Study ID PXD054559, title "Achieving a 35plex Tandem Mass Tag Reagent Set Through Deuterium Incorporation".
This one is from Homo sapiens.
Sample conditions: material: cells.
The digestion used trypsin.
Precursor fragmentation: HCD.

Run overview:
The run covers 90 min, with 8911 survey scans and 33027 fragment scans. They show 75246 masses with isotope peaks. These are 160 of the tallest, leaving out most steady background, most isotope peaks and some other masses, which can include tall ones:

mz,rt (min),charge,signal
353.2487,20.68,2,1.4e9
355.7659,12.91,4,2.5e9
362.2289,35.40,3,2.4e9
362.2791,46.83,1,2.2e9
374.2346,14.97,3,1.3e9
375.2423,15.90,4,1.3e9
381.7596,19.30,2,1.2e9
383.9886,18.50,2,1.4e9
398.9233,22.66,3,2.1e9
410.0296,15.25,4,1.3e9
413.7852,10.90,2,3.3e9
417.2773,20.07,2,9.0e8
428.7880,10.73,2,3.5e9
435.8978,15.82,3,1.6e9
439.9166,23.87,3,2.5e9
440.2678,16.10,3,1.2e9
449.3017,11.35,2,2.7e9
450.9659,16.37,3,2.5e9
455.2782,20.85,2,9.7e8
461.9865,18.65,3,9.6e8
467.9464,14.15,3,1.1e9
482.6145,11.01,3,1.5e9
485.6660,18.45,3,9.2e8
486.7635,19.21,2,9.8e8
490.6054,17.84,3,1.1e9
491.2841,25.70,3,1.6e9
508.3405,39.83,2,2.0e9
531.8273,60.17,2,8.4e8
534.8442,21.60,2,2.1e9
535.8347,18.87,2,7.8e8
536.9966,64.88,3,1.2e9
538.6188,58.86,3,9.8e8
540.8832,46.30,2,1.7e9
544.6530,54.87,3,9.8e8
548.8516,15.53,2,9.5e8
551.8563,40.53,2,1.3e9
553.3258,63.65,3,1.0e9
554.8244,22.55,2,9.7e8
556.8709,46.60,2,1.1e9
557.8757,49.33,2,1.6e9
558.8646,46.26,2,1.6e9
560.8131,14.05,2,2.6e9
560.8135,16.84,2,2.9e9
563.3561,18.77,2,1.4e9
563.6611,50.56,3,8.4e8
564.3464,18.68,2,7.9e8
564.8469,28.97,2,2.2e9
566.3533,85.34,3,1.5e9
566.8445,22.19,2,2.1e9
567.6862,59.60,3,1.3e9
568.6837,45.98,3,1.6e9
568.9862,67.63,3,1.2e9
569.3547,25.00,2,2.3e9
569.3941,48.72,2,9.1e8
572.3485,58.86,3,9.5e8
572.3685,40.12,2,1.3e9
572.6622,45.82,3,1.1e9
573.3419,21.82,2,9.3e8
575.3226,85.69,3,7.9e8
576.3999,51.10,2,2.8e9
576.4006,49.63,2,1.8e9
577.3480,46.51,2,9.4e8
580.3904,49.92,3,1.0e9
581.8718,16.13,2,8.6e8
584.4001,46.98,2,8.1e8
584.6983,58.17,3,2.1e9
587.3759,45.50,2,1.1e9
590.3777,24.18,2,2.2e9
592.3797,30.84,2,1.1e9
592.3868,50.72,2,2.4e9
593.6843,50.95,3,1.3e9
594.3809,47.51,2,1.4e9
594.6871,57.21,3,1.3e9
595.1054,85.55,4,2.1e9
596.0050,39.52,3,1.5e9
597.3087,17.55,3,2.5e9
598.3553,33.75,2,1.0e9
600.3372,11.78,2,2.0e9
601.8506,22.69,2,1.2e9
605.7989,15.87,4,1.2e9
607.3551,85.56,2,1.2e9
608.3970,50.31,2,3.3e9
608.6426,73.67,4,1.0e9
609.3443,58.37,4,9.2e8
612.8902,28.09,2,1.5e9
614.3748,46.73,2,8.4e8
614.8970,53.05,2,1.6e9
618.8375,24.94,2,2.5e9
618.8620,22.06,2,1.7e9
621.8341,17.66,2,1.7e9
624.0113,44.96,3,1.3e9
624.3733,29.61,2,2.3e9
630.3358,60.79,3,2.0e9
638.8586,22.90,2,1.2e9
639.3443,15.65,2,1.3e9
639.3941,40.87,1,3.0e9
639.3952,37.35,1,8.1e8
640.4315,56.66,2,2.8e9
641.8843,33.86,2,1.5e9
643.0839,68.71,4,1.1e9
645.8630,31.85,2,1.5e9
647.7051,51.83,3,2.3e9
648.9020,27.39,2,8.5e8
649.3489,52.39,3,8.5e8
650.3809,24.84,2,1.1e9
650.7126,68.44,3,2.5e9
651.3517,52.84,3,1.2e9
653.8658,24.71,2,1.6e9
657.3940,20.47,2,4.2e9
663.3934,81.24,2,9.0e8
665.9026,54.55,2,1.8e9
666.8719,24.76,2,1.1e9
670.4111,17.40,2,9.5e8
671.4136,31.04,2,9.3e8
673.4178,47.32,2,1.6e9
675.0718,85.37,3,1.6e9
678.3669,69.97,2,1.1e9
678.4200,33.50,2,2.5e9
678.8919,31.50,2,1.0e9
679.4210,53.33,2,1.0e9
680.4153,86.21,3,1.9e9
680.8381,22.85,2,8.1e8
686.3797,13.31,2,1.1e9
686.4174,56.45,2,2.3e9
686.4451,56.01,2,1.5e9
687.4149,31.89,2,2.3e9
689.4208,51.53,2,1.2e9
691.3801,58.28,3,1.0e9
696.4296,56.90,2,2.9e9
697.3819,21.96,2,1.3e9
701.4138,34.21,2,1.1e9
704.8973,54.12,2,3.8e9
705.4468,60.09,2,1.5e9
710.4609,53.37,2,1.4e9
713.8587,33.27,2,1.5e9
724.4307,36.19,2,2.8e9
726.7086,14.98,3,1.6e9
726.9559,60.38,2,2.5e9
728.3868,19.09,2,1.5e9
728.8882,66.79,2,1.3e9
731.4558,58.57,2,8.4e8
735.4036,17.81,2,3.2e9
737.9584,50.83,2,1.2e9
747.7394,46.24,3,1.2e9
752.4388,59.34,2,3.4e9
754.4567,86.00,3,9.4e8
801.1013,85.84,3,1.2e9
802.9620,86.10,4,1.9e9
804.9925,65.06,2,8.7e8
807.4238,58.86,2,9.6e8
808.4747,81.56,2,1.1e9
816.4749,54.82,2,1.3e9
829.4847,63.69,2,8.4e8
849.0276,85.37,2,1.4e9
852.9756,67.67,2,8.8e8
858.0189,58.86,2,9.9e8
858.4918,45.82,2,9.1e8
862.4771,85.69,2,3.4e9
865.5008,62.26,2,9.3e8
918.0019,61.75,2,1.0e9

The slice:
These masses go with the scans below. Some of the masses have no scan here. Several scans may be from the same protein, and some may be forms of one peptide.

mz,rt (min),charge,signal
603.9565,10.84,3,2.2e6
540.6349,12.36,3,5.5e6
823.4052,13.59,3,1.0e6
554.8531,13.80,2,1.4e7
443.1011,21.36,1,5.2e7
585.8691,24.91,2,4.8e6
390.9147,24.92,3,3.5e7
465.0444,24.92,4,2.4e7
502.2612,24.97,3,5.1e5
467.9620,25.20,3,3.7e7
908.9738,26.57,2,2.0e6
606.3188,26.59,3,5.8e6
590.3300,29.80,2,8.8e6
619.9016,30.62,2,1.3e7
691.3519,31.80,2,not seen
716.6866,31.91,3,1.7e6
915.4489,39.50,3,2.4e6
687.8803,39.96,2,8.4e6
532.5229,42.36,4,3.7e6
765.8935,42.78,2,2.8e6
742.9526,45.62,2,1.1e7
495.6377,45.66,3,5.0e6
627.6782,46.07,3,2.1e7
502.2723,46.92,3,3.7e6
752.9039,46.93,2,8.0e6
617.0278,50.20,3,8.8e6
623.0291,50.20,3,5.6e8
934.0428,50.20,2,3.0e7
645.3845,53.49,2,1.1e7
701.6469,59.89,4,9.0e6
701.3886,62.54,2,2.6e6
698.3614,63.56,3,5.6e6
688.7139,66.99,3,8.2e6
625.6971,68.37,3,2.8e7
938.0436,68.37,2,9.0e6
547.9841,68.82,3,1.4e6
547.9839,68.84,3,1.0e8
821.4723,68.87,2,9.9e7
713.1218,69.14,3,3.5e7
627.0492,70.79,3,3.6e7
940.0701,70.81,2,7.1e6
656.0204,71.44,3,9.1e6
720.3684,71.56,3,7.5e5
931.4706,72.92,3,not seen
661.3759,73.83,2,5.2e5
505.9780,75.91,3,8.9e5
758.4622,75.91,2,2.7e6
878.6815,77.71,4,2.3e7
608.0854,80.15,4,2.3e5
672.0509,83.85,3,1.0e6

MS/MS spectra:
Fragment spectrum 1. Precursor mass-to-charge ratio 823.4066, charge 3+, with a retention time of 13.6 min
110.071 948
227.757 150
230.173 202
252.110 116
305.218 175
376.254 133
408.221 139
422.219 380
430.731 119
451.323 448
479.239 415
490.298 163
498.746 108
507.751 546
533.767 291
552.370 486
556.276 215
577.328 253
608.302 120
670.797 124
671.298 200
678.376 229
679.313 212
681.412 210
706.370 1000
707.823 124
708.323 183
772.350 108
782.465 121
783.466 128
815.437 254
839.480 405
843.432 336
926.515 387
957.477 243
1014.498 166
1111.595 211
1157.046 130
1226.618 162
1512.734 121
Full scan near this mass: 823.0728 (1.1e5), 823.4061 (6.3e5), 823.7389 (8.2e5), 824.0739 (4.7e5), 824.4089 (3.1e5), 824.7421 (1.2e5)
Identified fragments: 110.07 [immonium H]; 252.11 [int. HN]; 305.22 [cleaved tag]; 376.25 [b1]; 422.22 [b5++]; 451.32 [y1]; 479.24 [b6++]; 490.30 [b2]; 498.75 [b7-H2O++]; 507.75 [b7++]; 552.37 [y2]; 556.28 [b8++]; 577.33 [b3]; 670.80 [b10-NH3++]; 671.30 [b10-NH3++ 13C]; 678.38 [a4]; 679.31 [b10++]; 681.41 [y3]; 706.37 [b4]; 707.82 [b11++]; 708.32 [b11++ 13C]; 782.47 [y4]; 815.44 [a5]; 839.48 [y5]; 843.43 [b5]; 926.52 [y6]; 957.48 [b6]; 1014.50 [b7]; 1111.60 [y8]; 1226.62 [y9]
Candidates:
1. (+304.21)-ANSEHNGPMDGQSGTETK(+304.21) (near certain)

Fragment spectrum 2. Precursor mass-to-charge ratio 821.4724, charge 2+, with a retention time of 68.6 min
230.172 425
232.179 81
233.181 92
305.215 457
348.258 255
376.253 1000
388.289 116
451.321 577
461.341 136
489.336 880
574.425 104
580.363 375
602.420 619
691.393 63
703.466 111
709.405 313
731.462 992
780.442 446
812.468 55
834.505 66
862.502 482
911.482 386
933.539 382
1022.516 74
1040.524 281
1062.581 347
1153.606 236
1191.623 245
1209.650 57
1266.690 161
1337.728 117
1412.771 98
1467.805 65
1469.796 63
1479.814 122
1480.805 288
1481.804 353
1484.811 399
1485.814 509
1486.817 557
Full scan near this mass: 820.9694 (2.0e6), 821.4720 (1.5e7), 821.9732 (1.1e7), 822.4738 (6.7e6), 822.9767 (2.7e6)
Identified fragments: 305.22 [cleaved tag]; 348.26 [a1]; 376.25 [b1]; 451.32 [y1]; 461.34 [a2]; 489.34 [b2]; 574.43 [a3]; 580.36 [y2]; 602.42 [b3]; 691.39 [y3-H2O]; 703.47 [a4]; 709.41 [y3]; 731.46 [b4]; 780.44 [y4]; 812.47 [p-H2O++]; 834.51 [a5]; 862.50 [b5]; 911.48 [y5]; 933.54 [b6]; 1022.52 [y6-H2O]; 1040.52 [y6]; 1062.58 [b7]; 1153.61 [y7]; 1191.62 [b8]; 1266.69 [y8]
Candidates:
1. (+304.21)-ALLEMAEEK(+304.21) (near certain)

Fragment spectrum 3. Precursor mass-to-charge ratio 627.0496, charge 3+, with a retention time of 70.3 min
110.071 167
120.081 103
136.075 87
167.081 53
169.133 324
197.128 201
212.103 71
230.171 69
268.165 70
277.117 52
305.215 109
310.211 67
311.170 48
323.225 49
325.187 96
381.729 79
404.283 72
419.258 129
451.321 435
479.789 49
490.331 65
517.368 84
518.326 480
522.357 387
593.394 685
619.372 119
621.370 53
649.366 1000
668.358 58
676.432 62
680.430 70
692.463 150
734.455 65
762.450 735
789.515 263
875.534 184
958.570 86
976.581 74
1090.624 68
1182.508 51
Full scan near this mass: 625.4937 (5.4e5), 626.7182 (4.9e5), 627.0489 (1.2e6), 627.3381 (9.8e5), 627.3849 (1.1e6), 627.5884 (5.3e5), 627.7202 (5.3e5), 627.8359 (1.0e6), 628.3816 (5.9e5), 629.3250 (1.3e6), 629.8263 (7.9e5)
Identified fragments: 169.13 [int. PV-CO]; 197.13 [int. PV]; 212.10 [int. NP]; 268.17 [int. PVA]; 305.22 [cleaved tag]; 311.17 [int. NPV]; 419.26 [b1]; 451.32 [y1]; 490.33 [a2]; 518.33 [b2]; 522.36 [y2]; 593.39 [y3]; 621.37 [p-NH3+++]; 649.37 [b3]; 692.46 [y4]; 734.46 [a4]; 762.45 [b4]; 789.52 [y5]; 875.53 [b5]; 958.57 [b6-H2O]; 976.58 [b6]; 1090.62 [b7]
Candidates:
1. (+304.21)-NVMILTNPVAAK(+304.21) (near certain)

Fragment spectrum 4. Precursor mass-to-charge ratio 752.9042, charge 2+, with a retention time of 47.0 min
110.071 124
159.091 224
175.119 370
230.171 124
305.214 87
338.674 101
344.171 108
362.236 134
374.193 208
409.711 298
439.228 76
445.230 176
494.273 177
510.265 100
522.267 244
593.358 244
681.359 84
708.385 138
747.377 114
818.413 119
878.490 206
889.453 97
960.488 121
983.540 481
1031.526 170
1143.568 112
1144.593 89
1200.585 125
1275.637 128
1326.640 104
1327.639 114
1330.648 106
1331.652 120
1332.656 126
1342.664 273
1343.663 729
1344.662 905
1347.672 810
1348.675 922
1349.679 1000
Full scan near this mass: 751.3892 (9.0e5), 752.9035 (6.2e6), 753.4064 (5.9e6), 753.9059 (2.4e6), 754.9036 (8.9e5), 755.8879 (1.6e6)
Identified fragments: 159.09 [immonium W]; 175.12 [y1]; 305.21 [cleaved tag]; 344.17 [y2-NH3]; 362.24 [b1]; 439.23 [int. PGAAAA]; 494.27 [a2]; 522.27 [b2]; 747.38 [b5]; 818.41 [b6]; 889.45 [b7]; 960.49 [b8]; 983.54 [y10]; 1031.53 [b9]; 1143.57 [y11]
Candidates:
1. (+304.21)-GC(+57.02)PGAAAAALWR (near certain)

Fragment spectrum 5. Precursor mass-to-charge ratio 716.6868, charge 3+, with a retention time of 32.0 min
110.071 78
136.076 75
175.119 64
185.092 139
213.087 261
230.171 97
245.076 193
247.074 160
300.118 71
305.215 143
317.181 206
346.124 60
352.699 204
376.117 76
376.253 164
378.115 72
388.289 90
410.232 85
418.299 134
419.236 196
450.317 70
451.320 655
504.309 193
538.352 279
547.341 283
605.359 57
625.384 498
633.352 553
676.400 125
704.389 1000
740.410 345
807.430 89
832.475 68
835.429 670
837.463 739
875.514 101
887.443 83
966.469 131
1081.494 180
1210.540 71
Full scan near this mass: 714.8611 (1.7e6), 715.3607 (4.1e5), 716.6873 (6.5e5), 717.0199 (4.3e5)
Identified fragments: 185.09 [int. PD-CO]; 213.09 [int. PD]; 245.08 [int. DE]; 247.07 [int. MD]; 300.12 [int. PDS]; 305.22 [cleaved tag]; 346.12 [int. DET]; 376.12 [int. MDE]; 376.25 [b1]; 378.12 [int. MMD]; 410.23 [y5-H2O++]; 419.24 [y5++]; 451.32 [y1]; 504.31 [b2]; 538.35 [y2]; 605.36 [a3]; 625.38 [y3]; 633.35 [b3]; 704.39 [b4]; 740.41 [y4]; 807.43 [a5]; 835.43 [b5]; 837.46 [y5]; 966.47 [b6]; 1081.49 [b7]; 1210.54 [b8]
Candidates:
1. (+304.21)-AQEAMMDETPDSSK(+304.21) (near certain)

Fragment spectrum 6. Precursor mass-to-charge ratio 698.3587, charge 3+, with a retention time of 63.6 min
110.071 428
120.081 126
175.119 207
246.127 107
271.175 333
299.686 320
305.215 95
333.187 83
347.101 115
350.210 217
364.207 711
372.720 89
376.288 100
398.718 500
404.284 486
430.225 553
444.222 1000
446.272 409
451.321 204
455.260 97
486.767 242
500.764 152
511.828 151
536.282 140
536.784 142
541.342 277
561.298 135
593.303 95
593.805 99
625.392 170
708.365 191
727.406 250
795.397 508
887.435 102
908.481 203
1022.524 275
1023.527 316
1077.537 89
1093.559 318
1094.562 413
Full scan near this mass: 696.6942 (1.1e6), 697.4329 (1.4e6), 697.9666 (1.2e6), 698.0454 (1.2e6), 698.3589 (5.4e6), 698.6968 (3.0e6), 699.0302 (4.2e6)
Identified fragments: 110.07 [immonium H]; 120.08 [immonium F]; 175.12 [y1]; 271.18 [b2++]; 299.69 [b3++]; 305.22 [cleaved tag]; 333.19 [y3]; 347.10 [int. GEC(+57.02)]; 364.21 [b4++]; 376.29 [a1]; 404.28 [b1]; 444.22 [b5++]; 446.27 [y4]; 500.76 [b6++]; 536.28 [b7++]; 536.78 [b7++ 13C]; 541.34 [b2]; 561.30 [y5]; 593.30 [b8++]; 593.81 [b8++ 13C]; 708.37 [y6]; 727.41 [b4]; 795.40 [y7]; 887.44 [b5]; 908.48 [y8]; 1022.52 [y9]; 1023.53 [y9 13C]; 1093.56 [y10]; 1094.56 [y10 13C]
Candidates:
1. (+304.21)-VHGEC(+57.02)IANLSFDITGR (very likely)

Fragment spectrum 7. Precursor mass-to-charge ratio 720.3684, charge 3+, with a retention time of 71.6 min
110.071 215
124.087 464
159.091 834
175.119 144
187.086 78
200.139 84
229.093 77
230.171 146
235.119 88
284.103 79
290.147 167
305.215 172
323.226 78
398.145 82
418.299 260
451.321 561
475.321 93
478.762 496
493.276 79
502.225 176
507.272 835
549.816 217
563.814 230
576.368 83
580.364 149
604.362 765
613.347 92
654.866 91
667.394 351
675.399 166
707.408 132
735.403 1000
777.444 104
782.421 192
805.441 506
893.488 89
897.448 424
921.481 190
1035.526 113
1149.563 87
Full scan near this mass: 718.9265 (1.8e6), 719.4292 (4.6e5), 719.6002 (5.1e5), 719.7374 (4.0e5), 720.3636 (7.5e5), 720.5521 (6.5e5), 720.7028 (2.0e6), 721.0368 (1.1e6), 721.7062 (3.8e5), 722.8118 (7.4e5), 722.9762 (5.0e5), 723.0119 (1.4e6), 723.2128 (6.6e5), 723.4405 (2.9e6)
Identified fragments: 159.09 [immonium W]; 229.09 [int. NN]; 305.22 [cleaved tag]; 418.30 [b1]; 451.32 [y1]; 475.32 [b2]; 576.37 [a3]; 580.36 [y2]; 604.36 [b3]; 667.39 [y3]; 707.41 [a4]; 735.40 [b4]; 782.42 [y4]; 893.49 [a5]; 897.45 [y5]; 921.48 [b5]; 1035.53 [b6]; 1149.56 [b7]
Candidates:
1. (+304.21)-LGEMWNNLN(+0.98)DSEK(+304.21) (near certain)

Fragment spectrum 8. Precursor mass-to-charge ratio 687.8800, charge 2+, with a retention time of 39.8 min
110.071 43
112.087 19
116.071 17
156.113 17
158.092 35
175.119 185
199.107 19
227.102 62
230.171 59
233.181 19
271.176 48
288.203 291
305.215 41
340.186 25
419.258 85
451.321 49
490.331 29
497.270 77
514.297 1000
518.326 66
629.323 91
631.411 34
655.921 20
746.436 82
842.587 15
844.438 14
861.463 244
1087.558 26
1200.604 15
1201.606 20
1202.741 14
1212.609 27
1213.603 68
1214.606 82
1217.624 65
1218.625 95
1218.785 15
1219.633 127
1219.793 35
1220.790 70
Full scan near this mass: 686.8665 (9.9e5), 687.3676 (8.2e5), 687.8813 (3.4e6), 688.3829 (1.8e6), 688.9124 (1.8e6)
Identified fragments: 112.09 [immonium R-NH3]; 158.09 [y1-NH3]; 175.12 [y1]; 199.11 [int. PE-CO]; 227.10 [int. PE]; 271.18 [y2-NH3]; 288.20 [y2]; 305.22 [cleaved tag]; 340.19 [int. PEL]; 419.26 [b1]; 490.33 [a2]; 497.27 [y4-NH3]; 514.30 [y4]; 518.33 [b2]; 629.32 [y5]; 631.41 [b3]; 746.44 [b4]; 844.44 [b5-NH3]; 861.46 [b5]; 1087.56 [b7]
Candidates:
1. (+304.21)-NVLDDPELR (near certain)

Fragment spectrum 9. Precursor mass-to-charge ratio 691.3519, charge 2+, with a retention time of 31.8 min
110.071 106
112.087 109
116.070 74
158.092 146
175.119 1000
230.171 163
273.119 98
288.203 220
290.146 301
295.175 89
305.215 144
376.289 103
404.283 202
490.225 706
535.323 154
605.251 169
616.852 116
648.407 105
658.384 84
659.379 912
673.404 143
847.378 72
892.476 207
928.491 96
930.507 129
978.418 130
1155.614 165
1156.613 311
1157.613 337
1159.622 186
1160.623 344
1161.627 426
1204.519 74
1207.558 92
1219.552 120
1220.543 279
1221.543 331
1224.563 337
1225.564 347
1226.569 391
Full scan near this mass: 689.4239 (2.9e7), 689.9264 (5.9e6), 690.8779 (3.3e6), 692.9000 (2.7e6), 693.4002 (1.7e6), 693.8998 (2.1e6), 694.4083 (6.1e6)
Identified fragments: 112.09 [immonium R-NH3]; 158.09 [y1-NH3]; 175.12 [y1]; 273.12 [y2-NH3]; 290.15 [y2]; 305.22 [cleaved tag]; 376.29 [a1]; 404.28 [b1]; 490.23 [y4]; 535.32 [b2]; 605.25 [y5]; 648.41 [b3]; 847.38 [y7]; 892.48 [b5]; 978.42 [y8]
Candidates:
1. (+304.21)-VMLEDAEDR (near certain)

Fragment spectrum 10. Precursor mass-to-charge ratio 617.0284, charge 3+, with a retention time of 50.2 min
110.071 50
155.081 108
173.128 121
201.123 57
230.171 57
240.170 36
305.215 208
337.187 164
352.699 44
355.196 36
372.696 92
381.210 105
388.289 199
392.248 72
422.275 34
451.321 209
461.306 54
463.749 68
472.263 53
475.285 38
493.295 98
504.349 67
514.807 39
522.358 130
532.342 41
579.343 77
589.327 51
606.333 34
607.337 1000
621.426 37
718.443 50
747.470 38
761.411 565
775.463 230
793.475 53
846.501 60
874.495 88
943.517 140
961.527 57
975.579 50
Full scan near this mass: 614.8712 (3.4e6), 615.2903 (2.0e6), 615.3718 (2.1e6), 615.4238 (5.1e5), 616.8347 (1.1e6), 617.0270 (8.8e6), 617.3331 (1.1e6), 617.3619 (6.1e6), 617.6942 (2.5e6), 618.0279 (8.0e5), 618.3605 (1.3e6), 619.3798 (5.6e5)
Identified fragments: 155.08 [int. PG]; 173.13 [int. IS-CO]; 201.12 [int. IS]; 305.22 [cleaved tag]; 355.20 [int. PGIS]; 392.25 [b1]; 451.32 [y1]; 475.29 [b2-H2O]; 493.30 [b2]; 504.35 [y2-H2O]; 522.36 [y2]; 579.34 [a3]; 589.33 [b3-H2O]; 607.34 [b3]; 621.43 [y3]; 718.44 [y4]; 761.41 [b5]; 775.46 [y5]; 846.50 [a6]; 874.50 [b6]; 943.52 [b7-H2O]; 961.53 [b7]; 975.58 [y7]
Candidates:
1. (+304.21)-STNPGISIGD(-18.01)VAK(+304.21) (likely)
2. (+304.21)-STNPGIS(-18.01)IGDVAK(+304.21) (long shot)

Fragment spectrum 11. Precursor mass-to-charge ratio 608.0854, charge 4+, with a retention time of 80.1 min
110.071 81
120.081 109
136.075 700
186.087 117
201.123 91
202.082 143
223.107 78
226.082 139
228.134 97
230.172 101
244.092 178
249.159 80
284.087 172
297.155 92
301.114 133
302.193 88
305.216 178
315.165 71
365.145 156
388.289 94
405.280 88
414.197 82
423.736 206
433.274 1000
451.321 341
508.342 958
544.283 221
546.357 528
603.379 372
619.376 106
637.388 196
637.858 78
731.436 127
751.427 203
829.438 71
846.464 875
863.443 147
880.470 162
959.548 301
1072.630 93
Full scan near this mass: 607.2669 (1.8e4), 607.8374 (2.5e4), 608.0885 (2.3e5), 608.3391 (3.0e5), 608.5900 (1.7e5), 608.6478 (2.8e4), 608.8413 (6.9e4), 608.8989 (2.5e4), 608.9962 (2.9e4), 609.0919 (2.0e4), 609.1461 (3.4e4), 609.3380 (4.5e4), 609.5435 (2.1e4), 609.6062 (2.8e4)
Identified fragments: 136.08 [immonium Y]; 186.09 [int. GQ]; 202.08 [int. NS]; 228.13 [int. LN]; 244.09 [int. QD]; 297.16 [int. LNS-H2O]; 301.11 [int. GQD]; 305.22 [cleaved tag]; 315.17 [int. LNS]; 365.15 [int. NSY]; 405.28 [a1]; 414.20 [int. LGQD]; 433.27 [b1]; 451.32 [y1]; 508.34 [y2]; 546.36 [b2]; 603.38 [b3]; 619.38 [y3-H2O]; 637.39 [y3]; 731.44 [b4]; 751.43 [y4]; 829.44 [b5-NH3]; 846.46 [b5]; 863.44 [y5-NH3]; 880.47 [y5]; 959.55 [b6]; 1072.63 [b7]
Candidates:
1. (+304.21)-QLGQDLLNSYIENEGK(+304.21) (near certain)

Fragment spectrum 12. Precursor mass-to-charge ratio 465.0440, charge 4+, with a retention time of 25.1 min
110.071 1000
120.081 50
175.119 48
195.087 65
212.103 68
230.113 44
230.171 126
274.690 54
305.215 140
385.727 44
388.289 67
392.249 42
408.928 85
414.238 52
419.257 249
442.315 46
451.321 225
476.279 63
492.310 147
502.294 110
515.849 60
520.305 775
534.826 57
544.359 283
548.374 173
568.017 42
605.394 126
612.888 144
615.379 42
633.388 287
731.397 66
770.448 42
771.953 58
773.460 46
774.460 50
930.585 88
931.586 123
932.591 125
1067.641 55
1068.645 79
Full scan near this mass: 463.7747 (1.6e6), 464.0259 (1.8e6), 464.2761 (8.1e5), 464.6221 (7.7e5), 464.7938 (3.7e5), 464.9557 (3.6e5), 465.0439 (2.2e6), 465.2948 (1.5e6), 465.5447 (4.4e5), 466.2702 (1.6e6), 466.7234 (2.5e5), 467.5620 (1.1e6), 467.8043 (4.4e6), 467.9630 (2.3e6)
Identified fragments: 110.07 [immonium H]; 120.08 [immonium F]; 195.09 [int. HG]; 305.22 [cleaved tag]; 385.73 [b4++]; 408.93 [y5+++]; 414.24 [b5++]; 419.26 [b1]; 442.32 [y2++]; 451.32 [y1]; 492.31 [a2]; 502.29 [b2-H2O]; 515.85 [y3++]; 520.31 [b2]; 544.36 [y4++]; 605.39 [a3]; 612.89 [y5++]; 615.38 [b3-H2O]; 633.39 [b3]; 770.45 [b4]; 774.46 [int. HGFK(+304.21)]
Candidates:
1. (+304.21)-NTIHGFK(+304.21)K(+304.21) (near certain)

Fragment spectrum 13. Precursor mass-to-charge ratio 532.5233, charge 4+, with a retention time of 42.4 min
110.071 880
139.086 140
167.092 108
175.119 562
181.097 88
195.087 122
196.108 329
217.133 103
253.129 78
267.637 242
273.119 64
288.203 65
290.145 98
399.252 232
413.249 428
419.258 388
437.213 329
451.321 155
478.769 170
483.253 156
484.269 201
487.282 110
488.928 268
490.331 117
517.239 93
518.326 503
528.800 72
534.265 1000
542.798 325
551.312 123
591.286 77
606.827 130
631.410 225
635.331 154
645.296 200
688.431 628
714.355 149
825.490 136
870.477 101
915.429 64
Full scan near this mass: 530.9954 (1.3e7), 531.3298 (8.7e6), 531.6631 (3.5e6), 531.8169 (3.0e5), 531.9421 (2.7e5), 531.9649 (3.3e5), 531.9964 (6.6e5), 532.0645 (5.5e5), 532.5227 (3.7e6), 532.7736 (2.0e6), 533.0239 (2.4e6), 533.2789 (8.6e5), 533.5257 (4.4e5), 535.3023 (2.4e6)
Identified fragments: 110.07 [immonium H]; 167.09 [int. GH-CO]; 175.12 [y1]; 181.10 [int. PT(-18.01)]; 195.09 [int. GH]; 267.64 [y4++]; 273.12 [y2-NH3]; 290.15 [y2]; 413.25 [b5++]; 419.26 [b1]; 437.21 [y3]; 478.77 [b6++]; 490.33 [a2]; 517.24 [y4-NH3]; 518.33 [b2]; 534.27 [y4]; 542.80 [b7++]; 606.83 [b8++]; 631.41 [b3]; 635.33 [b9++]; 688.43 [b4]; 714.36 [y6]; 825.49 [b5]; 915.43 [y9]
Candidates:
1. (+304.21)-NVLGHMQQGGSPT(-18.01)PFDR (likely)
2. (+304.21)-NVLGHMQQGGS(-18.01)PTPFDR (long shot)

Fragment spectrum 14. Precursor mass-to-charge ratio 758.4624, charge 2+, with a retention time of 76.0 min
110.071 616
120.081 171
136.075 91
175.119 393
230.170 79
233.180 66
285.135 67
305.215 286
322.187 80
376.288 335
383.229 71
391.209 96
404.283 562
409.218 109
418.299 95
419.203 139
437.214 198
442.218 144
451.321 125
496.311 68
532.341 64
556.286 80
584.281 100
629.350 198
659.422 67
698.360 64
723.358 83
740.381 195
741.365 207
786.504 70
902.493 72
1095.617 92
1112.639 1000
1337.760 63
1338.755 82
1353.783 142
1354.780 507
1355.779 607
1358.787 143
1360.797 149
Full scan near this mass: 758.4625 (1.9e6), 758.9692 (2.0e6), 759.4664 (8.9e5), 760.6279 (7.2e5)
Identified fragments: 175.12 [y1]; 305.22 [cleaved tag]; 376.29 [a1]; 383.23 [int. PLTA]; 404.28 [b1]; 496.31 [int. PLTAL]; 786.50 [b5]; 1095.62 [y10-NH3]; 1112.64 [y10]
Candidates:
1. (+304.21)-VPLTALLNQSR (very likely)

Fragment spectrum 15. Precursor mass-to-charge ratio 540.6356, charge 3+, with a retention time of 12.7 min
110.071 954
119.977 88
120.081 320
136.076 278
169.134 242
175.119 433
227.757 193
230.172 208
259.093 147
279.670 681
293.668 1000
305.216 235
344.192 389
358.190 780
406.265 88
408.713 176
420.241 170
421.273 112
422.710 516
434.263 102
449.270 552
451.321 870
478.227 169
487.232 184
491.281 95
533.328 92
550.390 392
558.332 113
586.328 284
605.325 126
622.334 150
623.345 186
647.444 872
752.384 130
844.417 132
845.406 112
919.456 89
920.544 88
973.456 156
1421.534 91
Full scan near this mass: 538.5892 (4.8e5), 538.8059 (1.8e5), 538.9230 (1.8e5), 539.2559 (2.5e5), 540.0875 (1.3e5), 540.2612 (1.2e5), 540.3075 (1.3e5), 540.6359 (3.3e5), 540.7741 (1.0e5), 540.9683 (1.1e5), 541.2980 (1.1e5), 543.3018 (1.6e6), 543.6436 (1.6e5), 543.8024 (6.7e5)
Identified fragments: 110.07 [immonium H]; 259.09 [int. EE]; 293.67 [b3++]; 305.22 [cleaved tag]; 358.19 [b4++]; 421.27 [a2]; 422.71 [b5++]; 449.27 [b2]; 451.32 [y1]; 478.23 [b6-H2O++]; 487.23 [b6++]; 550.39 [y2]; 558.33 [a3]; 586.33 [b3]; 647.44 [y3]; 844.42 [b5]; 973.46 [b6]
Candidates:
1. (+304.21)-GSHEEEPVK(+304.21) (near certain)

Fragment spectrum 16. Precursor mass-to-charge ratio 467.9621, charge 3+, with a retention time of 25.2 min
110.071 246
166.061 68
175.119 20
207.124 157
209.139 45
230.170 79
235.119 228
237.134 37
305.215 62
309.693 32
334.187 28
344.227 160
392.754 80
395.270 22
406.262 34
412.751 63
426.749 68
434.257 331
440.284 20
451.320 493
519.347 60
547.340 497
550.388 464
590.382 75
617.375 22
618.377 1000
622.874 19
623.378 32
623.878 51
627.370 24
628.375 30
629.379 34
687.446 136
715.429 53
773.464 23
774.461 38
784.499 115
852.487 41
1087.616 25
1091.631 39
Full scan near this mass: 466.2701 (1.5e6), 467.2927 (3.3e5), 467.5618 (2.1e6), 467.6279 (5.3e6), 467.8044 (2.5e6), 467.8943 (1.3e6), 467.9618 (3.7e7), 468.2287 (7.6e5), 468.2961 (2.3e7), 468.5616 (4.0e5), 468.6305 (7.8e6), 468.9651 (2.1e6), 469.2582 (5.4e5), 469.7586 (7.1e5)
Identified fragments: 110.07 [immonium H]; 207.12 [int. PH-CO]; 209.14 [int. HV-CO]; 235.12 [int. PH]; 237.13 [int. HV]; 305.22 [cleaved tag]; 334.19 [int. PHV]; 344.23 [y3++]; 392.75 [y4++]; 406.26 [a1]; 426.75 [b5++]; 434.26 [b1]; 451.32 [y1]; 519.35 [a2]; 547.34 [b2]; 550.39 [y2]; 590.38 [a3]; 618.38 [b3]; 687.45 [y3]; 715.43 [b4]; 784.50 [y4]; 852.49 [b5]
Candidates:
1. (+304.21)-ELAPHVK(+304.21) (near certain)

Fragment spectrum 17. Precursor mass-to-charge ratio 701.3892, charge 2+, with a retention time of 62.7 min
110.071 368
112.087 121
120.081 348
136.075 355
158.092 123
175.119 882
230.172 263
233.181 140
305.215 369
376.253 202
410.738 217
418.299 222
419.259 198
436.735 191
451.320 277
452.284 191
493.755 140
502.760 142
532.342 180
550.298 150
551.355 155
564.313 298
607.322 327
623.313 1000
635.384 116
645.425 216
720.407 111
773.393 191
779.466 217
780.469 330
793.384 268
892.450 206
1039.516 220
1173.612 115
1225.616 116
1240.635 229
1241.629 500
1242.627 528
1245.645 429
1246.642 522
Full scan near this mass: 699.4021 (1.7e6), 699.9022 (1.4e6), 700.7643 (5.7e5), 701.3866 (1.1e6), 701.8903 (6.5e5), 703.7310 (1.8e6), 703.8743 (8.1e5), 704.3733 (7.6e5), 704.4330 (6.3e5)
Identified fragments: 112.09 [immonium R-NH3]; 120.08 [immonium F]; 136.08 [immonium Y]; 158.09 [y1-NH3]; 175.12 [y1]; 305.22 [cleaved tag]; 452.28 [b1]; 551.36 [b2]; 623.31 [y5]; 779.47 [b4]
Candidates:
1. (+304.21)-FVIDVGYER (near certain)

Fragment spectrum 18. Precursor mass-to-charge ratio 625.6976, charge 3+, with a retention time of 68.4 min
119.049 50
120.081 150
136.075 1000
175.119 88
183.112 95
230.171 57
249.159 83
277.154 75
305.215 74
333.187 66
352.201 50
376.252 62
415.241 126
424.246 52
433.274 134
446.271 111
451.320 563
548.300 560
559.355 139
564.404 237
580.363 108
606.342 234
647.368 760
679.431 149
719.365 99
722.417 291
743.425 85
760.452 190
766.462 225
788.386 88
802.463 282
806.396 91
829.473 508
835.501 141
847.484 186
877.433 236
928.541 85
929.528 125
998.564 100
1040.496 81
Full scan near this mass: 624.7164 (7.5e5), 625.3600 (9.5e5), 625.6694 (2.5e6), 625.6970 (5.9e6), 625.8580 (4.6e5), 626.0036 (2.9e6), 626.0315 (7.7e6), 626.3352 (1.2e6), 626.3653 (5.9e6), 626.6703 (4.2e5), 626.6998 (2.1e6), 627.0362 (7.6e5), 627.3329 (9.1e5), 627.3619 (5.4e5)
Identified fragments: 136.08 [immonium Y]; 305.22 [cleaved tag]; 376.25 [b1]; 433.27 [b2]; 451.32 [y1]; 548.30 [b3]; 564.40 [y2]; 606.34 [y8-NH3++]; 647.37 [b4]; 679.43 [y3]; 760.45 [b5]; 766.46 [y4]; 829.47 [b6-H2O]; 847.48 [b6]; 928.54 [b7-H2O]; 929.53 [y5]
Candidates:
1. (+304.21)-AGDVISVYSDIK(+304.21) (near certain)

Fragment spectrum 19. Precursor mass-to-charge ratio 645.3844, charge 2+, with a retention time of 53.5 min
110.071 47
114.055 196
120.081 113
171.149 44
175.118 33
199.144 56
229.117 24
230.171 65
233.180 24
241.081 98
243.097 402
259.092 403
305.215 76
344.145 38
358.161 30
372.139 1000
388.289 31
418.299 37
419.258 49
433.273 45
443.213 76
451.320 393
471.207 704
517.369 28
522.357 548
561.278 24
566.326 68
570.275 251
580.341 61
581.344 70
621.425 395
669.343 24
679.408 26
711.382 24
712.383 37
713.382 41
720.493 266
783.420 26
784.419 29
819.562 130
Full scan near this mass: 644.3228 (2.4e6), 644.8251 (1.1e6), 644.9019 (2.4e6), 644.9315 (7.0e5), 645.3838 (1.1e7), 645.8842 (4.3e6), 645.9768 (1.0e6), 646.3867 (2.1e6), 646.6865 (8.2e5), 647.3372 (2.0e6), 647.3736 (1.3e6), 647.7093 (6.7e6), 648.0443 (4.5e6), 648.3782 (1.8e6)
Identified fragments: 114.06 [b1]; 171.15 [int. VV-CO]; 199.14 [int. VV]; 229.12 [int. EV]; 241.08 [int. EE-H2O]; 243.10 [b2]; 259.09 [int. EE]; 305.22 [cleaved tag]; 344.15 [a3]; 358.16 [int. EEV]; 372.14 [b3]; 443.21 [a4]; 451.32 [y1]; 471.21 [b4]; 522.36 [y2]; 570.28 [b5]; 621.43 [y3]; 669.34 [b6]; 720.49 [y4]; 819.56 [y5]
Candidates:
1. (+42.01)-AEEVVVVAK(+304.21) (near certain)

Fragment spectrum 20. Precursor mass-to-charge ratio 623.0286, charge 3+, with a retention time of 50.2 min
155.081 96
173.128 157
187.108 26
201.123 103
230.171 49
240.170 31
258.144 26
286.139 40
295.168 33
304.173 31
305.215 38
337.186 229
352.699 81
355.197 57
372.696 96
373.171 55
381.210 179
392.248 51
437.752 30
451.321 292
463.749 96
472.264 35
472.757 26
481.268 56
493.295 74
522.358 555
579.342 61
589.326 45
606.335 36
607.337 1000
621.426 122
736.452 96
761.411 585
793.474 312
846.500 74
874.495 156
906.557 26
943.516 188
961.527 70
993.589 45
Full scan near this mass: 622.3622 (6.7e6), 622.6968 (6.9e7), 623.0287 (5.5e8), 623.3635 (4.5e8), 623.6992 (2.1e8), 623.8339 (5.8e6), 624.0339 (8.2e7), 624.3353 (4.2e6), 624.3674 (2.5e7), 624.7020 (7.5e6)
Identified fragments: 155.08 [int. PG]; 173.13 [int. IS-CO]; 201.12 [int. IS]; 258.14 [int. GIS]; 286.14 [int. IGD]; 305.22 [cleaved tag]; 355.20 [int. PGIS]; 373.17 [int. SIGD]; 392.25 [b1]; 451.32 [y1]; 493.30 [b2]; 522.36 [y2]; 579.34 [a3]; 589.33 [b3-H2O]; 607.34 [b3]; 621.43 [y3]; 736.45 [y4]; 761.41 [b5]; 793.47 [y5]; 846.50 [a6]; 874.50 [b6]; 906.56 [y6]; 943.52 [b7-H2O]; 961.53 [b7]; 993.59 [y7]
Candidates:
1. (+304.21)-STNPGISIGDVAK(+304.21) (near certain)

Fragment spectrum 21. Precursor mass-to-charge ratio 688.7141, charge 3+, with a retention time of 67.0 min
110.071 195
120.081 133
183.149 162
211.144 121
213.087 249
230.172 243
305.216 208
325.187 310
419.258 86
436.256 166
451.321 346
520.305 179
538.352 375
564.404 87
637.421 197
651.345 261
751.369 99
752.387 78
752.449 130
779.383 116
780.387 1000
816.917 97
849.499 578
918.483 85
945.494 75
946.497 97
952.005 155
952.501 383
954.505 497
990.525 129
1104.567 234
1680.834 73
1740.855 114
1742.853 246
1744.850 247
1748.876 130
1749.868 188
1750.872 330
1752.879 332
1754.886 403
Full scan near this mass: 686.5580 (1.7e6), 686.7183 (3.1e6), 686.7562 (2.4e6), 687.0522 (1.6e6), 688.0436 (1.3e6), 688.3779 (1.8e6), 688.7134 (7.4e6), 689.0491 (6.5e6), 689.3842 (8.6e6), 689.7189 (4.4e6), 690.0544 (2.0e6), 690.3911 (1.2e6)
Identified fragments: 305.22 [cleaved tag]; 436.26 [b1]; 451.32 [y1]; 564.40 [y2]; 946.50 [b6-NH3]; 1104.57 [b8-NH3]
Candidates:
1. (+304.21)-MVNSNLASVEELK(+304.21), carrying a sodium ion in place of a proton (+21.982 Da) at an undetermined site (toss-up)

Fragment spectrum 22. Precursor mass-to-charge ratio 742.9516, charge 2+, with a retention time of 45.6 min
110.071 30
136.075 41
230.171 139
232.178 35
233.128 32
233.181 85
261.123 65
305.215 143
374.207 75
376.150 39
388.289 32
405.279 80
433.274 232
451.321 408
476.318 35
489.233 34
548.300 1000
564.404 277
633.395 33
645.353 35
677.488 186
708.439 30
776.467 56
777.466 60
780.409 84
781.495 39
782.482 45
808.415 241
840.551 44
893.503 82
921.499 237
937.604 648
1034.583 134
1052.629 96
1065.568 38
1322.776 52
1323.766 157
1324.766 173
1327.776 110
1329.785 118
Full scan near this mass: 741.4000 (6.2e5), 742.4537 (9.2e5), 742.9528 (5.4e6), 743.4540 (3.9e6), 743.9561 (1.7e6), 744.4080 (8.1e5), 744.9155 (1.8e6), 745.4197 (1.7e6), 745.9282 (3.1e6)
Identified fragments: 136.08 [immonium Y]; 233.13 [int. PY-CO]; 261.12 [int. PY]; 305.22 [cleaved tag]; 374.21 [int. PYL]; 376.15 [int. DPY]; 405.28 [a1]; 433.27 [b1]; 451.32 [y1]; 489.23 [int. DPYL]; 548.30 [b2]; 564.40 [y2]; 645.35 [b3]; 677.49 [y3]; 808.42 [b4]; 840.55 [y4]; 893.50 [a5]; 921.50 [b5]; 937.60 [y5]; 1034.58 [b6]; 1052.63 [y6]
Candidates:
1. (+304.21)-QDPYLLK(+304.21) (near certain)

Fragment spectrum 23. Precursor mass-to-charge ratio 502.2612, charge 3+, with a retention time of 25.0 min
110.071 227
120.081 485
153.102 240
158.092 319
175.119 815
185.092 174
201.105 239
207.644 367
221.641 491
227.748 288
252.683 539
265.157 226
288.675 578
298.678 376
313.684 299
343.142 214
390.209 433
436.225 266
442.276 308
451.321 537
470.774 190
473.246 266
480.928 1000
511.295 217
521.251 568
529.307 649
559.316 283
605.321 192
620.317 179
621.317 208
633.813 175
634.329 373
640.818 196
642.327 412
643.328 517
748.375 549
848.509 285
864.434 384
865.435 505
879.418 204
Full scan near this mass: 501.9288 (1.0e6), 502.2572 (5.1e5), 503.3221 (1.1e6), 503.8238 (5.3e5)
Identified fragments: 110.07 [immonium H]; 158.09 [y1-NH3]; 175.12 [y1]; 185.09 [int. SP]; 221.64 [b1++]; 265.16 [b2++]; 313.68 [b3++]; 343.14 [int. PMN]; 390.21 [y4]; 436.23 [b5++]; 442.28 [b1]; 511.30 [b2-H2O]; 521.25 [y5]; 529.31 [b2]; 634.33 [y6]; 748.38 [y7]; 879.42 [y8]
Candidates:
1. (+304.21)-HSPMNLMGTGR (near certain)

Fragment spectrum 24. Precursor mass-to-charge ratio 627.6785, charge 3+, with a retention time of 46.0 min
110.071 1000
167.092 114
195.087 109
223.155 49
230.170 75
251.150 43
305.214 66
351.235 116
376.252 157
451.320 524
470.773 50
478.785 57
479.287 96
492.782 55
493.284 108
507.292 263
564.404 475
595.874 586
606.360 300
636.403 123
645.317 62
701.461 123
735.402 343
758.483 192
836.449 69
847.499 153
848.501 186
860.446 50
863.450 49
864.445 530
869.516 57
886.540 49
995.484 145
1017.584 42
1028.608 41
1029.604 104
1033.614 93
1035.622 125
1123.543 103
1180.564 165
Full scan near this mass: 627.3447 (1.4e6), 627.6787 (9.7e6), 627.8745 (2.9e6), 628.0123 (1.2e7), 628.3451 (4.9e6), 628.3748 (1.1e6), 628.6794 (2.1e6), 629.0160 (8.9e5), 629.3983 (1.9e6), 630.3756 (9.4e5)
Identified fragments: 110.07 [immonium H]; 167.09 [int. GH-CO]; 195.09 [int. GH]; 223.16 [int. HL-CO]; 251.15 [int. HL]; 305.21 [cleaved tag]; 351.24 [y3++]; 376.25 [b1]; 451.32 [y1]; 507.29 [b2]; 564.40 [y2]; 606.36 [b3]; 701.46 [y3]; 735.40 [b4]; 758.48 [y4]; 836.45 [a5]; 864.45 [b5]; 869.52 [y5-NH3]; 886.54 [y5]; 995.48 [b6]; 1017.58 [y6]; 1123.54 [b7]; 1180.56 [b8]
Candidates:
1. (+304.21)-AMVEEMQGHLK(+304.21) (near certain)

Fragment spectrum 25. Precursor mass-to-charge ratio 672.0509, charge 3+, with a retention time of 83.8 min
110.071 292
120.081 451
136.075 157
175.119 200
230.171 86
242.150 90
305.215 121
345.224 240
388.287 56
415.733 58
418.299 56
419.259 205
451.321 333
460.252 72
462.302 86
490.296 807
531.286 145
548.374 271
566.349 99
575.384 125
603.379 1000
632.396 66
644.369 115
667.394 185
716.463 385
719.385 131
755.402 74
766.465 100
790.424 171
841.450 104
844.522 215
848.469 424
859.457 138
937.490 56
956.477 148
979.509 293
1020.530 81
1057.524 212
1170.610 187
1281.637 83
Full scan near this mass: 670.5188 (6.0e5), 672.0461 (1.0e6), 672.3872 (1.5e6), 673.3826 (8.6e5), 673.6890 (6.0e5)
Identified fragments: 305.22 [cleaved tag]; 451.32 [y1]; 566.35 [y2]; 632.40 [b3]; 667.39 [y3]; 766.47 [y4]; 848.47 [b5]; 979.51 [b6]
Candidates:
1. (+304.21)-VLDSEMVAVVTDK(+304.21) (near certain)

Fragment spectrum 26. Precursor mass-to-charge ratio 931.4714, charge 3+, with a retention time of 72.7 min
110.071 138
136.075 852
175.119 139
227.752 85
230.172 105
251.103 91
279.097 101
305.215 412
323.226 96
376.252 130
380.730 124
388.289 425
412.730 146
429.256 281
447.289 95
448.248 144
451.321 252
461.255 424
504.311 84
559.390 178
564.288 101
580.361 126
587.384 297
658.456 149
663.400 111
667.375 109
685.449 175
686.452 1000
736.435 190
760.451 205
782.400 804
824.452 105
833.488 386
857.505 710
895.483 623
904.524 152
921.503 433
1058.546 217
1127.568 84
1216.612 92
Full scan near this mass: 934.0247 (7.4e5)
Identified fragments: 136.08 [immonium Y]; 251.10 [int. YS]; 279.10 [int. YD]; 305.22 [cleaved tag]; 376.25 [b1]; 380.73 [y4-CH4SO++]; 412.73 [y4++]; 429.26 [y5-CH4SO++]; 447.29 [b2]; 451.32 [y1]; 461.26 [y5++]; 504.31 [b3]; 580.36 [y2]; 663.40 [y3-CH4SO]; 667.38 [b4]; 760.45 [y4-CH4SO]; 782.40 [b5]; 824.45 [y4]; 857.51 [y5-CH4SO]; 895.48 [b6]; 921.50 [y5]; 1058.55 [b7]; 1127.57 [b8-H2O]; 1216.61 [b9]
Candidates:
1. (+304.21)-AAGYDLYSAYDYTIPPM(+15.99)EK(+304.21) (near certain)

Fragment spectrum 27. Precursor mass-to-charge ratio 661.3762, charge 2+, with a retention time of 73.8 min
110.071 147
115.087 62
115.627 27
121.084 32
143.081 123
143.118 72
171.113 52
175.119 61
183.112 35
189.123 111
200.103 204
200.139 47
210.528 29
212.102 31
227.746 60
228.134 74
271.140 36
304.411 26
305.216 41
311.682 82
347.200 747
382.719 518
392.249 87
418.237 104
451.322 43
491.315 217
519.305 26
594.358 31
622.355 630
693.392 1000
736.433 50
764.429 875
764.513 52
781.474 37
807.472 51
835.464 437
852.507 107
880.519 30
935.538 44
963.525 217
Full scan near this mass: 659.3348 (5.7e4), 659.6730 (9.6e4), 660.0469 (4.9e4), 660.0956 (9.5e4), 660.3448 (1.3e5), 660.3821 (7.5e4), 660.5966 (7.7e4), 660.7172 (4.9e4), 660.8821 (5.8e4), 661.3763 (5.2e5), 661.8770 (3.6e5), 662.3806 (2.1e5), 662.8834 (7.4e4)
Identified fragments: 115.09 [int. AA-CO]; 143.08 [int. AA]; 171.11 [y2-H2O]; 189.12 [y2]; 200.10 [int. AQ]; 200.14 [int. QV-CO]; 228.13 [int. QV]; 271.14 [int. AAQ]; 305.22 [cleaved tag]; 392.25 [b1]; 491.32 [b2]; 594.36 [a3]; 622.36 [b3]; 693.39 [b4]; 736.43 [a5]; 764.43 [b5]; 807.47 [a6]; 835.46 [b6]; 963.53 [b7]
Candidates:
1. (+304.21)-SVMAAAQVAGL (near certain)

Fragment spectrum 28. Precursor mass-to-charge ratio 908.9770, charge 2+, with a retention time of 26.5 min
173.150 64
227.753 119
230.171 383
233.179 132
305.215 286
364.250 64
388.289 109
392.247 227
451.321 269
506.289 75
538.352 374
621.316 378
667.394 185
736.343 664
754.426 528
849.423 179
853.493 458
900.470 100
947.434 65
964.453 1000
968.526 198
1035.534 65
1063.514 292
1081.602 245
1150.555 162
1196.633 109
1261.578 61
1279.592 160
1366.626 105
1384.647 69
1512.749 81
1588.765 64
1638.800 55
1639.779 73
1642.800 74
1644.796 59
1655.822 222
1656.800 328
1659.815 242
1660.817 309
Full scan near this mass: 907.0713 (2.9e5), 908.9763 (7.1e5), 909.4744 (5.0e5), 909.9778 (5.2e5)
Identified fragments: 305.22 [cleaved tag]; 364.25 [a1]; 392.25 [b1]; 451.32 [y1]; 506.29 [b2]; 538.35 [y2]; 621.32 [b3]; 667.39 [y3]; 736.34 [b4]; 754.43 [y4]; 849.42 [b5]; 853.49 [y5]; 947.43 [b6-NH3]; 964.45 [b6]; 968.53 [y6]; 1035.53 [a7]; 1063.51 [b7]; 1081.60 [y7]; 1150.56 [b8]; 1196.63 [y8]; 1261.58 [b9-H2O]; 1279.59 [b9]; 1366.63 [b10]
Candidates:
1. (+304.21)-SNDDLDVSESK(+304.21) (near certain)

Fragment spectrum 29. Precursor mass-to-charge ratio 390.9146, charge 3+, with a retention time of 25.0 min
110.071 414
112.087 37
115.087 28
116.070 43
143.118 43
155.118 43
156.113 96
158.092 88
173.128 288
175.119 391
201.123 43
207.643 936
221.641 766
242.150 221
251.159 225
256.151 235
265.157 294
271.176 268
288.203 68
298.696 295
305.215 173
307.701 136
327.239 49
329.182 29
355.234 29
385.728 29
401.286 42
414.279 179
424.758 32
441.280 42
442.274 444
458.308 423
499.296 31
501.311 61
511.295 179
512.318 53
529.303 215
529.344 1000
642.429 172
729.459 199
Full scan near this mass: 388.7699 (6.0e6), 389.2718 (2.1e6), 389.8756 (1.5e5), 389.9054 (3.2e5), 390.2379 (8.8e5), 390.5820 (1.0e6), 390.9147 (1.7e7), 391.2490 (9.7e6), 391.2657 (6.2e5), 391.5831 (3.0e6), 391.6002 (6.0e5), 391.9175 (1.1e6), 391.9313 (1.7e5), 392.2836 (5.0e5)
Identified fragments: 110.07 [immonium H]; 112.09 [immonium R-NH3]; 158.09 [y1-NH3]; 173.13 [int. SI-CO]; 175.12 [y1]; 201.12 [int. SI]; 221.64 [b1++]; 242.15 [int. IAG]; 256.15 [b2-H2O++]; 265.16 [b2++]; 271.18 [y2-NH3]; 288.20 [y2]; 305.22 [cleaved tag]; 329.18 [int. SIAG]; 355.23 [int. IAGI]; 385.73 [b5++]; 401.29 [y3]; 414.28 [a1]; 441.28 [y4-NH3]; 442.27 [b1]; 458.31 [y4]; 501.31 [a2]; 511.30 [b2-H2O]; 512.32 [y5-NH3]; 529.30 [b2]; 529.34 [y5]; 642.43 [y6]; 729.46 [y7]
Candidates:
1. (+304.21)-HSIAGIIR (near certain)

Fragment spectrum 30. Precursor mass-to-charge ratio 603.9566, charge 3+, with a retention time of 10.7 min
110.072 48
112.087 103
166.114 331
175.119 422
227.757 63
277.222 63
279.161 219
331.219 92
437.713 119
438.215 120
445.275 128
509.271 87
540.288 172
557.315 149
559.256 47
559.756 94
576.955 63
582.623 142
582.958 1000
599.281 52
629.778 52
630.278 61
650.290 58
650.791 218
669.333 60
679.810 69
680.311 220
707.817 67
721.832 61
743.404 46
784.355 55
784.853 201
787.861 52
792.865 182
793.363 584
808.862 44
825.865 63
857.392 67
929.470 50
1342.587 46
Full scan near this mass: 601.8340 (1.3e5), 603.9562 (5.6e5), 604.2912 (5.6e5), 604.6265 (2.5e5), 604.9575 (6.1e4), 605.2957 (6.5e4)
Identified fragments: 112.09 [immonium R-NH3]; 166.11 [y2++]; 175.12 [y1]; 279.16 [y4++]; 331.22 [y2]; 437.71 [y7++]; 438.22 [y7++ 13C]; 445.28 [b2-CH4SO]; 509.27 [b2]; 540.29 [y4-NH3]; 557.32 [y4]; 559.26 [y10++]; 582.62 [p-CH4SO+++]; 669.33 [y5-NH3]; 679.81 [y13++]; 743.40 [b6-CH4SO]; 857.39 [y7-NH3]; 929.47 [b8-CH4SO]
Candidates:
1. (+304.21)-M(+15.99)GPSGGEGMEPERR (near certain)

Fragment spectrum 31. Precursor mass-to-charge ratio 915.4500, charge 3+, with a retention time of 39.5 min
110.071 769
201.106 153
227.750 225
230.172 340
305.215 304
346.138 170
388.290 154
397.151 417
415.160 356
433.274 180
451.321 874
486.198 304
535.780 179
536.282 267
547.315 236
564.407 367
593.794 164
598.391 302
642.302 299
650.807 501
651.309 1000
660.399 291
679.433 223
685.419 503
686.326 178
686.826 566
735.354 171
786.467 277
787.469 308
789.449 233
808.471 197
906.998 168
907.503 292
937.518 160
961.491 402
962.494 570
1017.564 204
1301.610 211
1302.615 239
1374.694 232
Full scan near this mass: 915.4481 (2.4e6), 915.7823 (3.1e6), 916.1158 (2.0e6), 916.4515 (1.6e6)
Identified fragments: 110.07 [immonium H]; 305.22 [cleaved tag]; 433.27 [b1]; 451.32 [y1]; 547.32 [b2]; 598.39 [y2]; 650.81 [b9++]; 660.40 [b3]; 685.42 [y3]; 686.33 [b10++]; 786.47 [y4]; 789.45 [b4]; 961.49 [b6]
Candidates:
1. (+304.21)-QNLEGDHSDAPMETETSFK(+304.21) (near certain)

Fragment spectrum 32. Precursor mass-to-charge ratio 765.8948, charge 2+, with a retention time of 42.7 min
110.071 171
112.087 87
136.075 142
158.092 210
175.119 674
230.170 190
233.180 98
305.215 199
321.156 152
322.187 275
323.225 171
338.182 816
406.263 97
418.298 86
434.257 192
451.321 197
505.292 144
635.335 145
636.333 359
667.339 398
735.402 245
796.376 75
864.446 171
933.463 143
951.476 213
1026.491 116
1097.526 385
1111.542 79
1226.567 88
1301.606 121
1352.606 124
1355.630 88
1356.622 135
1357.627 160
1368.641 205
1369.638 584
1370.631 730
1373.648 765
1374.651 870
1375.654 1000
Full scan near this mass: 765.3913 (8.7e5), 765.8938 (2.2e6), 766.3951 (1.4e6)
Identified fragments: 112.09 [immonium R-NH3]; 136.08 [immonium Y]; 158.09 [y1-NH3]; 175.12 [y1]; 305.22 [cleaved tag]; 321.16 [y2-NH3]; 338.18 [y2]; 406.26 [a1]; 434.26 [b1]; 505.29 [b2]; 636.33 [b3]; 667.34 [y5]; 735.40 [b4]; 796.38 [y6]; 864.45 [b5]; 933.46 [b6-H2O]; 951.48 [b6]; 1026.49 [y8]; 1097.53 [y9]
Candidates:
1. (+304.21)-EAMVESIEYR (near certain)

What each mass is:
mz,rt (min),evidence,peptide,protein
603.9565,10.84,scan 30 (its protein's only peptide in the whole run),(+304.21)-M(+15.99)GPSGGEGMEPERR,LASP1 (rests on one peptide)
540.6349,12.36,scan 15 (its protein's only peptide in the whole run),(+304.21)-GSHEEEPVK(+304.21),HMG20B (rests on one peptide)
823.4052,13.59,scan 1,(+304.21)-ANSEHNGPMDGQSGTETK(+304.21),HSPA4L
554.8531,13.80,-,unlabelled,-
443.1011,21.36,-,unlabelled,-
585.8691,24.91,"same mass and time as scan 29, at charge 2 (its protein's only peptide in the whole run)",(+304.21)-HSIAGIIR,FER (rests on one peptide)
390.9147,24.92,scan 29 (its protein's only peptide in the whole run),(+304.21)-HSIAGIIR,FER (rests on one peptide)
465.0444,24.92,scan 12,(+304.21)-NTIHGFK(+304.21)K(+304.21),HSPA4L
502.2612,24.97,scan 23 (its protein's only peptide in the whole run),(+304.21)-HSPMNLMGTGR,DOCK3 (rests on one peptide)
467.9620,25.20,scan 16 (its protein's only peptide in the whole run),(+304.21)-ELAPHVK(+304.21),SPART (rests on one peptide)
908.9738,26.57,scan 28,(+304.21)-SNDDLDVSESK(+304.21),SIRT1
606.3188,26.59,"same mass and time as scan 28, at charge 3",(+304.21)-SNDDLDVSESK(+304.21),SIRT1
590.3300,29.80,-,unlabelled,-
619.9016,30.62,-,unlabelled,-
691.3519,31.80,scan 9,(+304.21)-VMLEDAEDR,KDM5A
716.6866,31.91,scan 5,(+304.21)-AQEAMMDETPDSSK(+304.21),KDM5A
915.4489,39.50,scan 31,(+304.21)-QNLEGDHSDAPMETETSFK(+304.21),HSPA4L
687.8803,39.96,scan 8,(+304.21)-NVLDDPELR,GLRX5
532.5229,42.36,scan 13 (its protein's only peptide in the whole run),(+304.21)-NVLGHMQQGGSPT(-18.01)PFDR (site uncertain),PFKM (rests on one peptide)
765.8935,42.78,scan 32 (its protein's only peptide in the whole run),(+304.21)-EAMVESIEYR,PLA2G4A (rests on one peptide)
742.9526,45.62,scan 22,(+304.21)-QDPYLLK(+304.21),TBL2
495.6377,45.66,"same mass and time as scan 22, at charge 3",(+304.21)-QDPYLLK(+304.21),TBL2
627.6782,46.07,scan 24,(+304.21)-AMVEEMQGHLK(+304.21),TBL2
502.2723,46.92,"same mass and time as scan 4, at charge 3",(+304.21)-GC(+57.02)PGAAAAALWR,SIRT1
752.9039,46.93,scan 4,(+304.21)-GC(+57.02)PGAAAAALWR,SIRT1
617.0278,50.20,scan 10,(+304.21)-STNPGISIGD(-18.01)VAK(+304.21) (site uncertain),HMGB3
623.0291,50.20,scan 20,(+304.21)-STNPGISIGDVAK(+304.21),HMGB3
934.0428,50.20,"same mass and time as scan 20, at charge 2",(+304.21)-STNPGISIGDVAK(+304.21),HMGB3
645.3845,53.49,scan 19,(+42.01)-AEEVVVVAK(+304.21),NCK1
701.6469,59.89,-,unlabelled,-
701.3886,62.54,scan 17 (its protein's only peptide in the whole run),(+304.21)-FVIDVGYER,ACTR3B (or a close relative) (rests on one peptide)
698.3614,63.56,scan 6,(+304.21)-VHGEC(+57.02)IANLSFDITGR,TBL2
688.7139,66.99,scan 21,(+304.21)-MVNSNLASVEELK(+304.21) + a sodium ion in place of a proton (+21.982 Da) (site open) (only a guess),"PDHA1, if the peptide is right"
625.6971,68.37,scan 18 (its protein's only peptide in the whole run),(+304.21)-AGDVISVYSDIK(+304.21),NSUN6 (rests on one peptide)
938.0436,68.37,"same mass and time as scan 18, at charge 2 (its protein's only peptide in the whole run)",(+304.21)-AGDVISVYSDIK(+304.21),NSUN6 (rests on one peptide)
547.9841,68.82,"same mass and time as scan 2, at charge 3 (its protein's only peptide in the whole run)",(+304.21)-ALLEMAEEK(+304.21),TXLNA (rests on one peptide)
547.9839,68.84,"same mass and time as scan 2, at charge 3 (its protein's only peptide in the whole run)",(+304.21)-ALLEMAEEK(+304.21),TXLNA (rests on one peptide)
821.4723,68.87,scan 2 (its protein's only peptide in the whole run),(+304.21)-ALLEMAEEK(+304.21),TXLNA (rests on one peptide)
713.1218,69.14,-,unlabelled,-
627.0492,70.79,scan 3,(+304.21)-NVMILTNPVAAK(+304.21),TES
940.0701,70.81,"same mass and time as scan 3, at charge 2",(+304.21)-NVMILTNPVAAK(+304.21),TES
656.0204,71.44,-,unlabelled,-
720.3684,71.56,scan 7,(+304.21)-LGEMWNNLN(+0.98)DSEK(+304.21),HMGB3
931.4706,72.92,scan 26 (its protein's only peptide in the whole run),(+304.21)-AAGYDLYSAYDYTIPPM(+15.99)EK(+304.21),DUT (rests on one peptide)
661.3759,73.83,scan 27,(+304.21)-SVMAAAQVAGL,HSPA4L
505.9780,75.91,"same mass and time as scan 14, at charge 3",(+304.21)-VPLTALLNQSR,TRIOBP
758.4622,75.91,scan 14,(+304.21)-VPLTALLNQSR,TRIOBP
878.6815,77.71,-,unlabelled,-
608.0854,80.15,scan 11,(+304.21)-QLGQDLLNSYIENEGK(+304.21),HSPA4L
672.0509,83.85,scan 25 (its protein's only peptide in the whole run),(+304.21)-VLDSEMVAVVTDK(+304.21),SEMA3C (rests on one peptide)

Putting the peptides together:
- Scans 1, 11, 12, 27 and 31: 5 peptides of Heat shock 70 kDa protein 4L (HSPA4L, O95757). These scans cover residues 62-69, 155-165, 501-519, 591-606 and 802-819 of its 839 residues.
- Scans 4 and 28: 2 peptides of NAD-dependent protein deacetylase sirtuin-1 (SIRT1, Q96EB6). These scans cover residues 66-77 and 562-572 of its 747 residues.
- Scans 5 and 9: 2 peptides of Lysine-specific demethylase 5A (KDM5A, P29375). These scans cover residues 765-773 and 860-873 of its 1690 residues.
- Scans 6, 22 and 24: 3 peptides of Transducin beta-like protein 2 (TBL2, Q9Y4P3). These scans cover residues 316-322, 371-386 and 407-417 of its 447 residues.
- Scans 7, 10 and 20: 2 peptides of High mobility group protein B3 (HMGB3, O15347). These scans cover residues 113-125 and 127-139 of its 200 residues.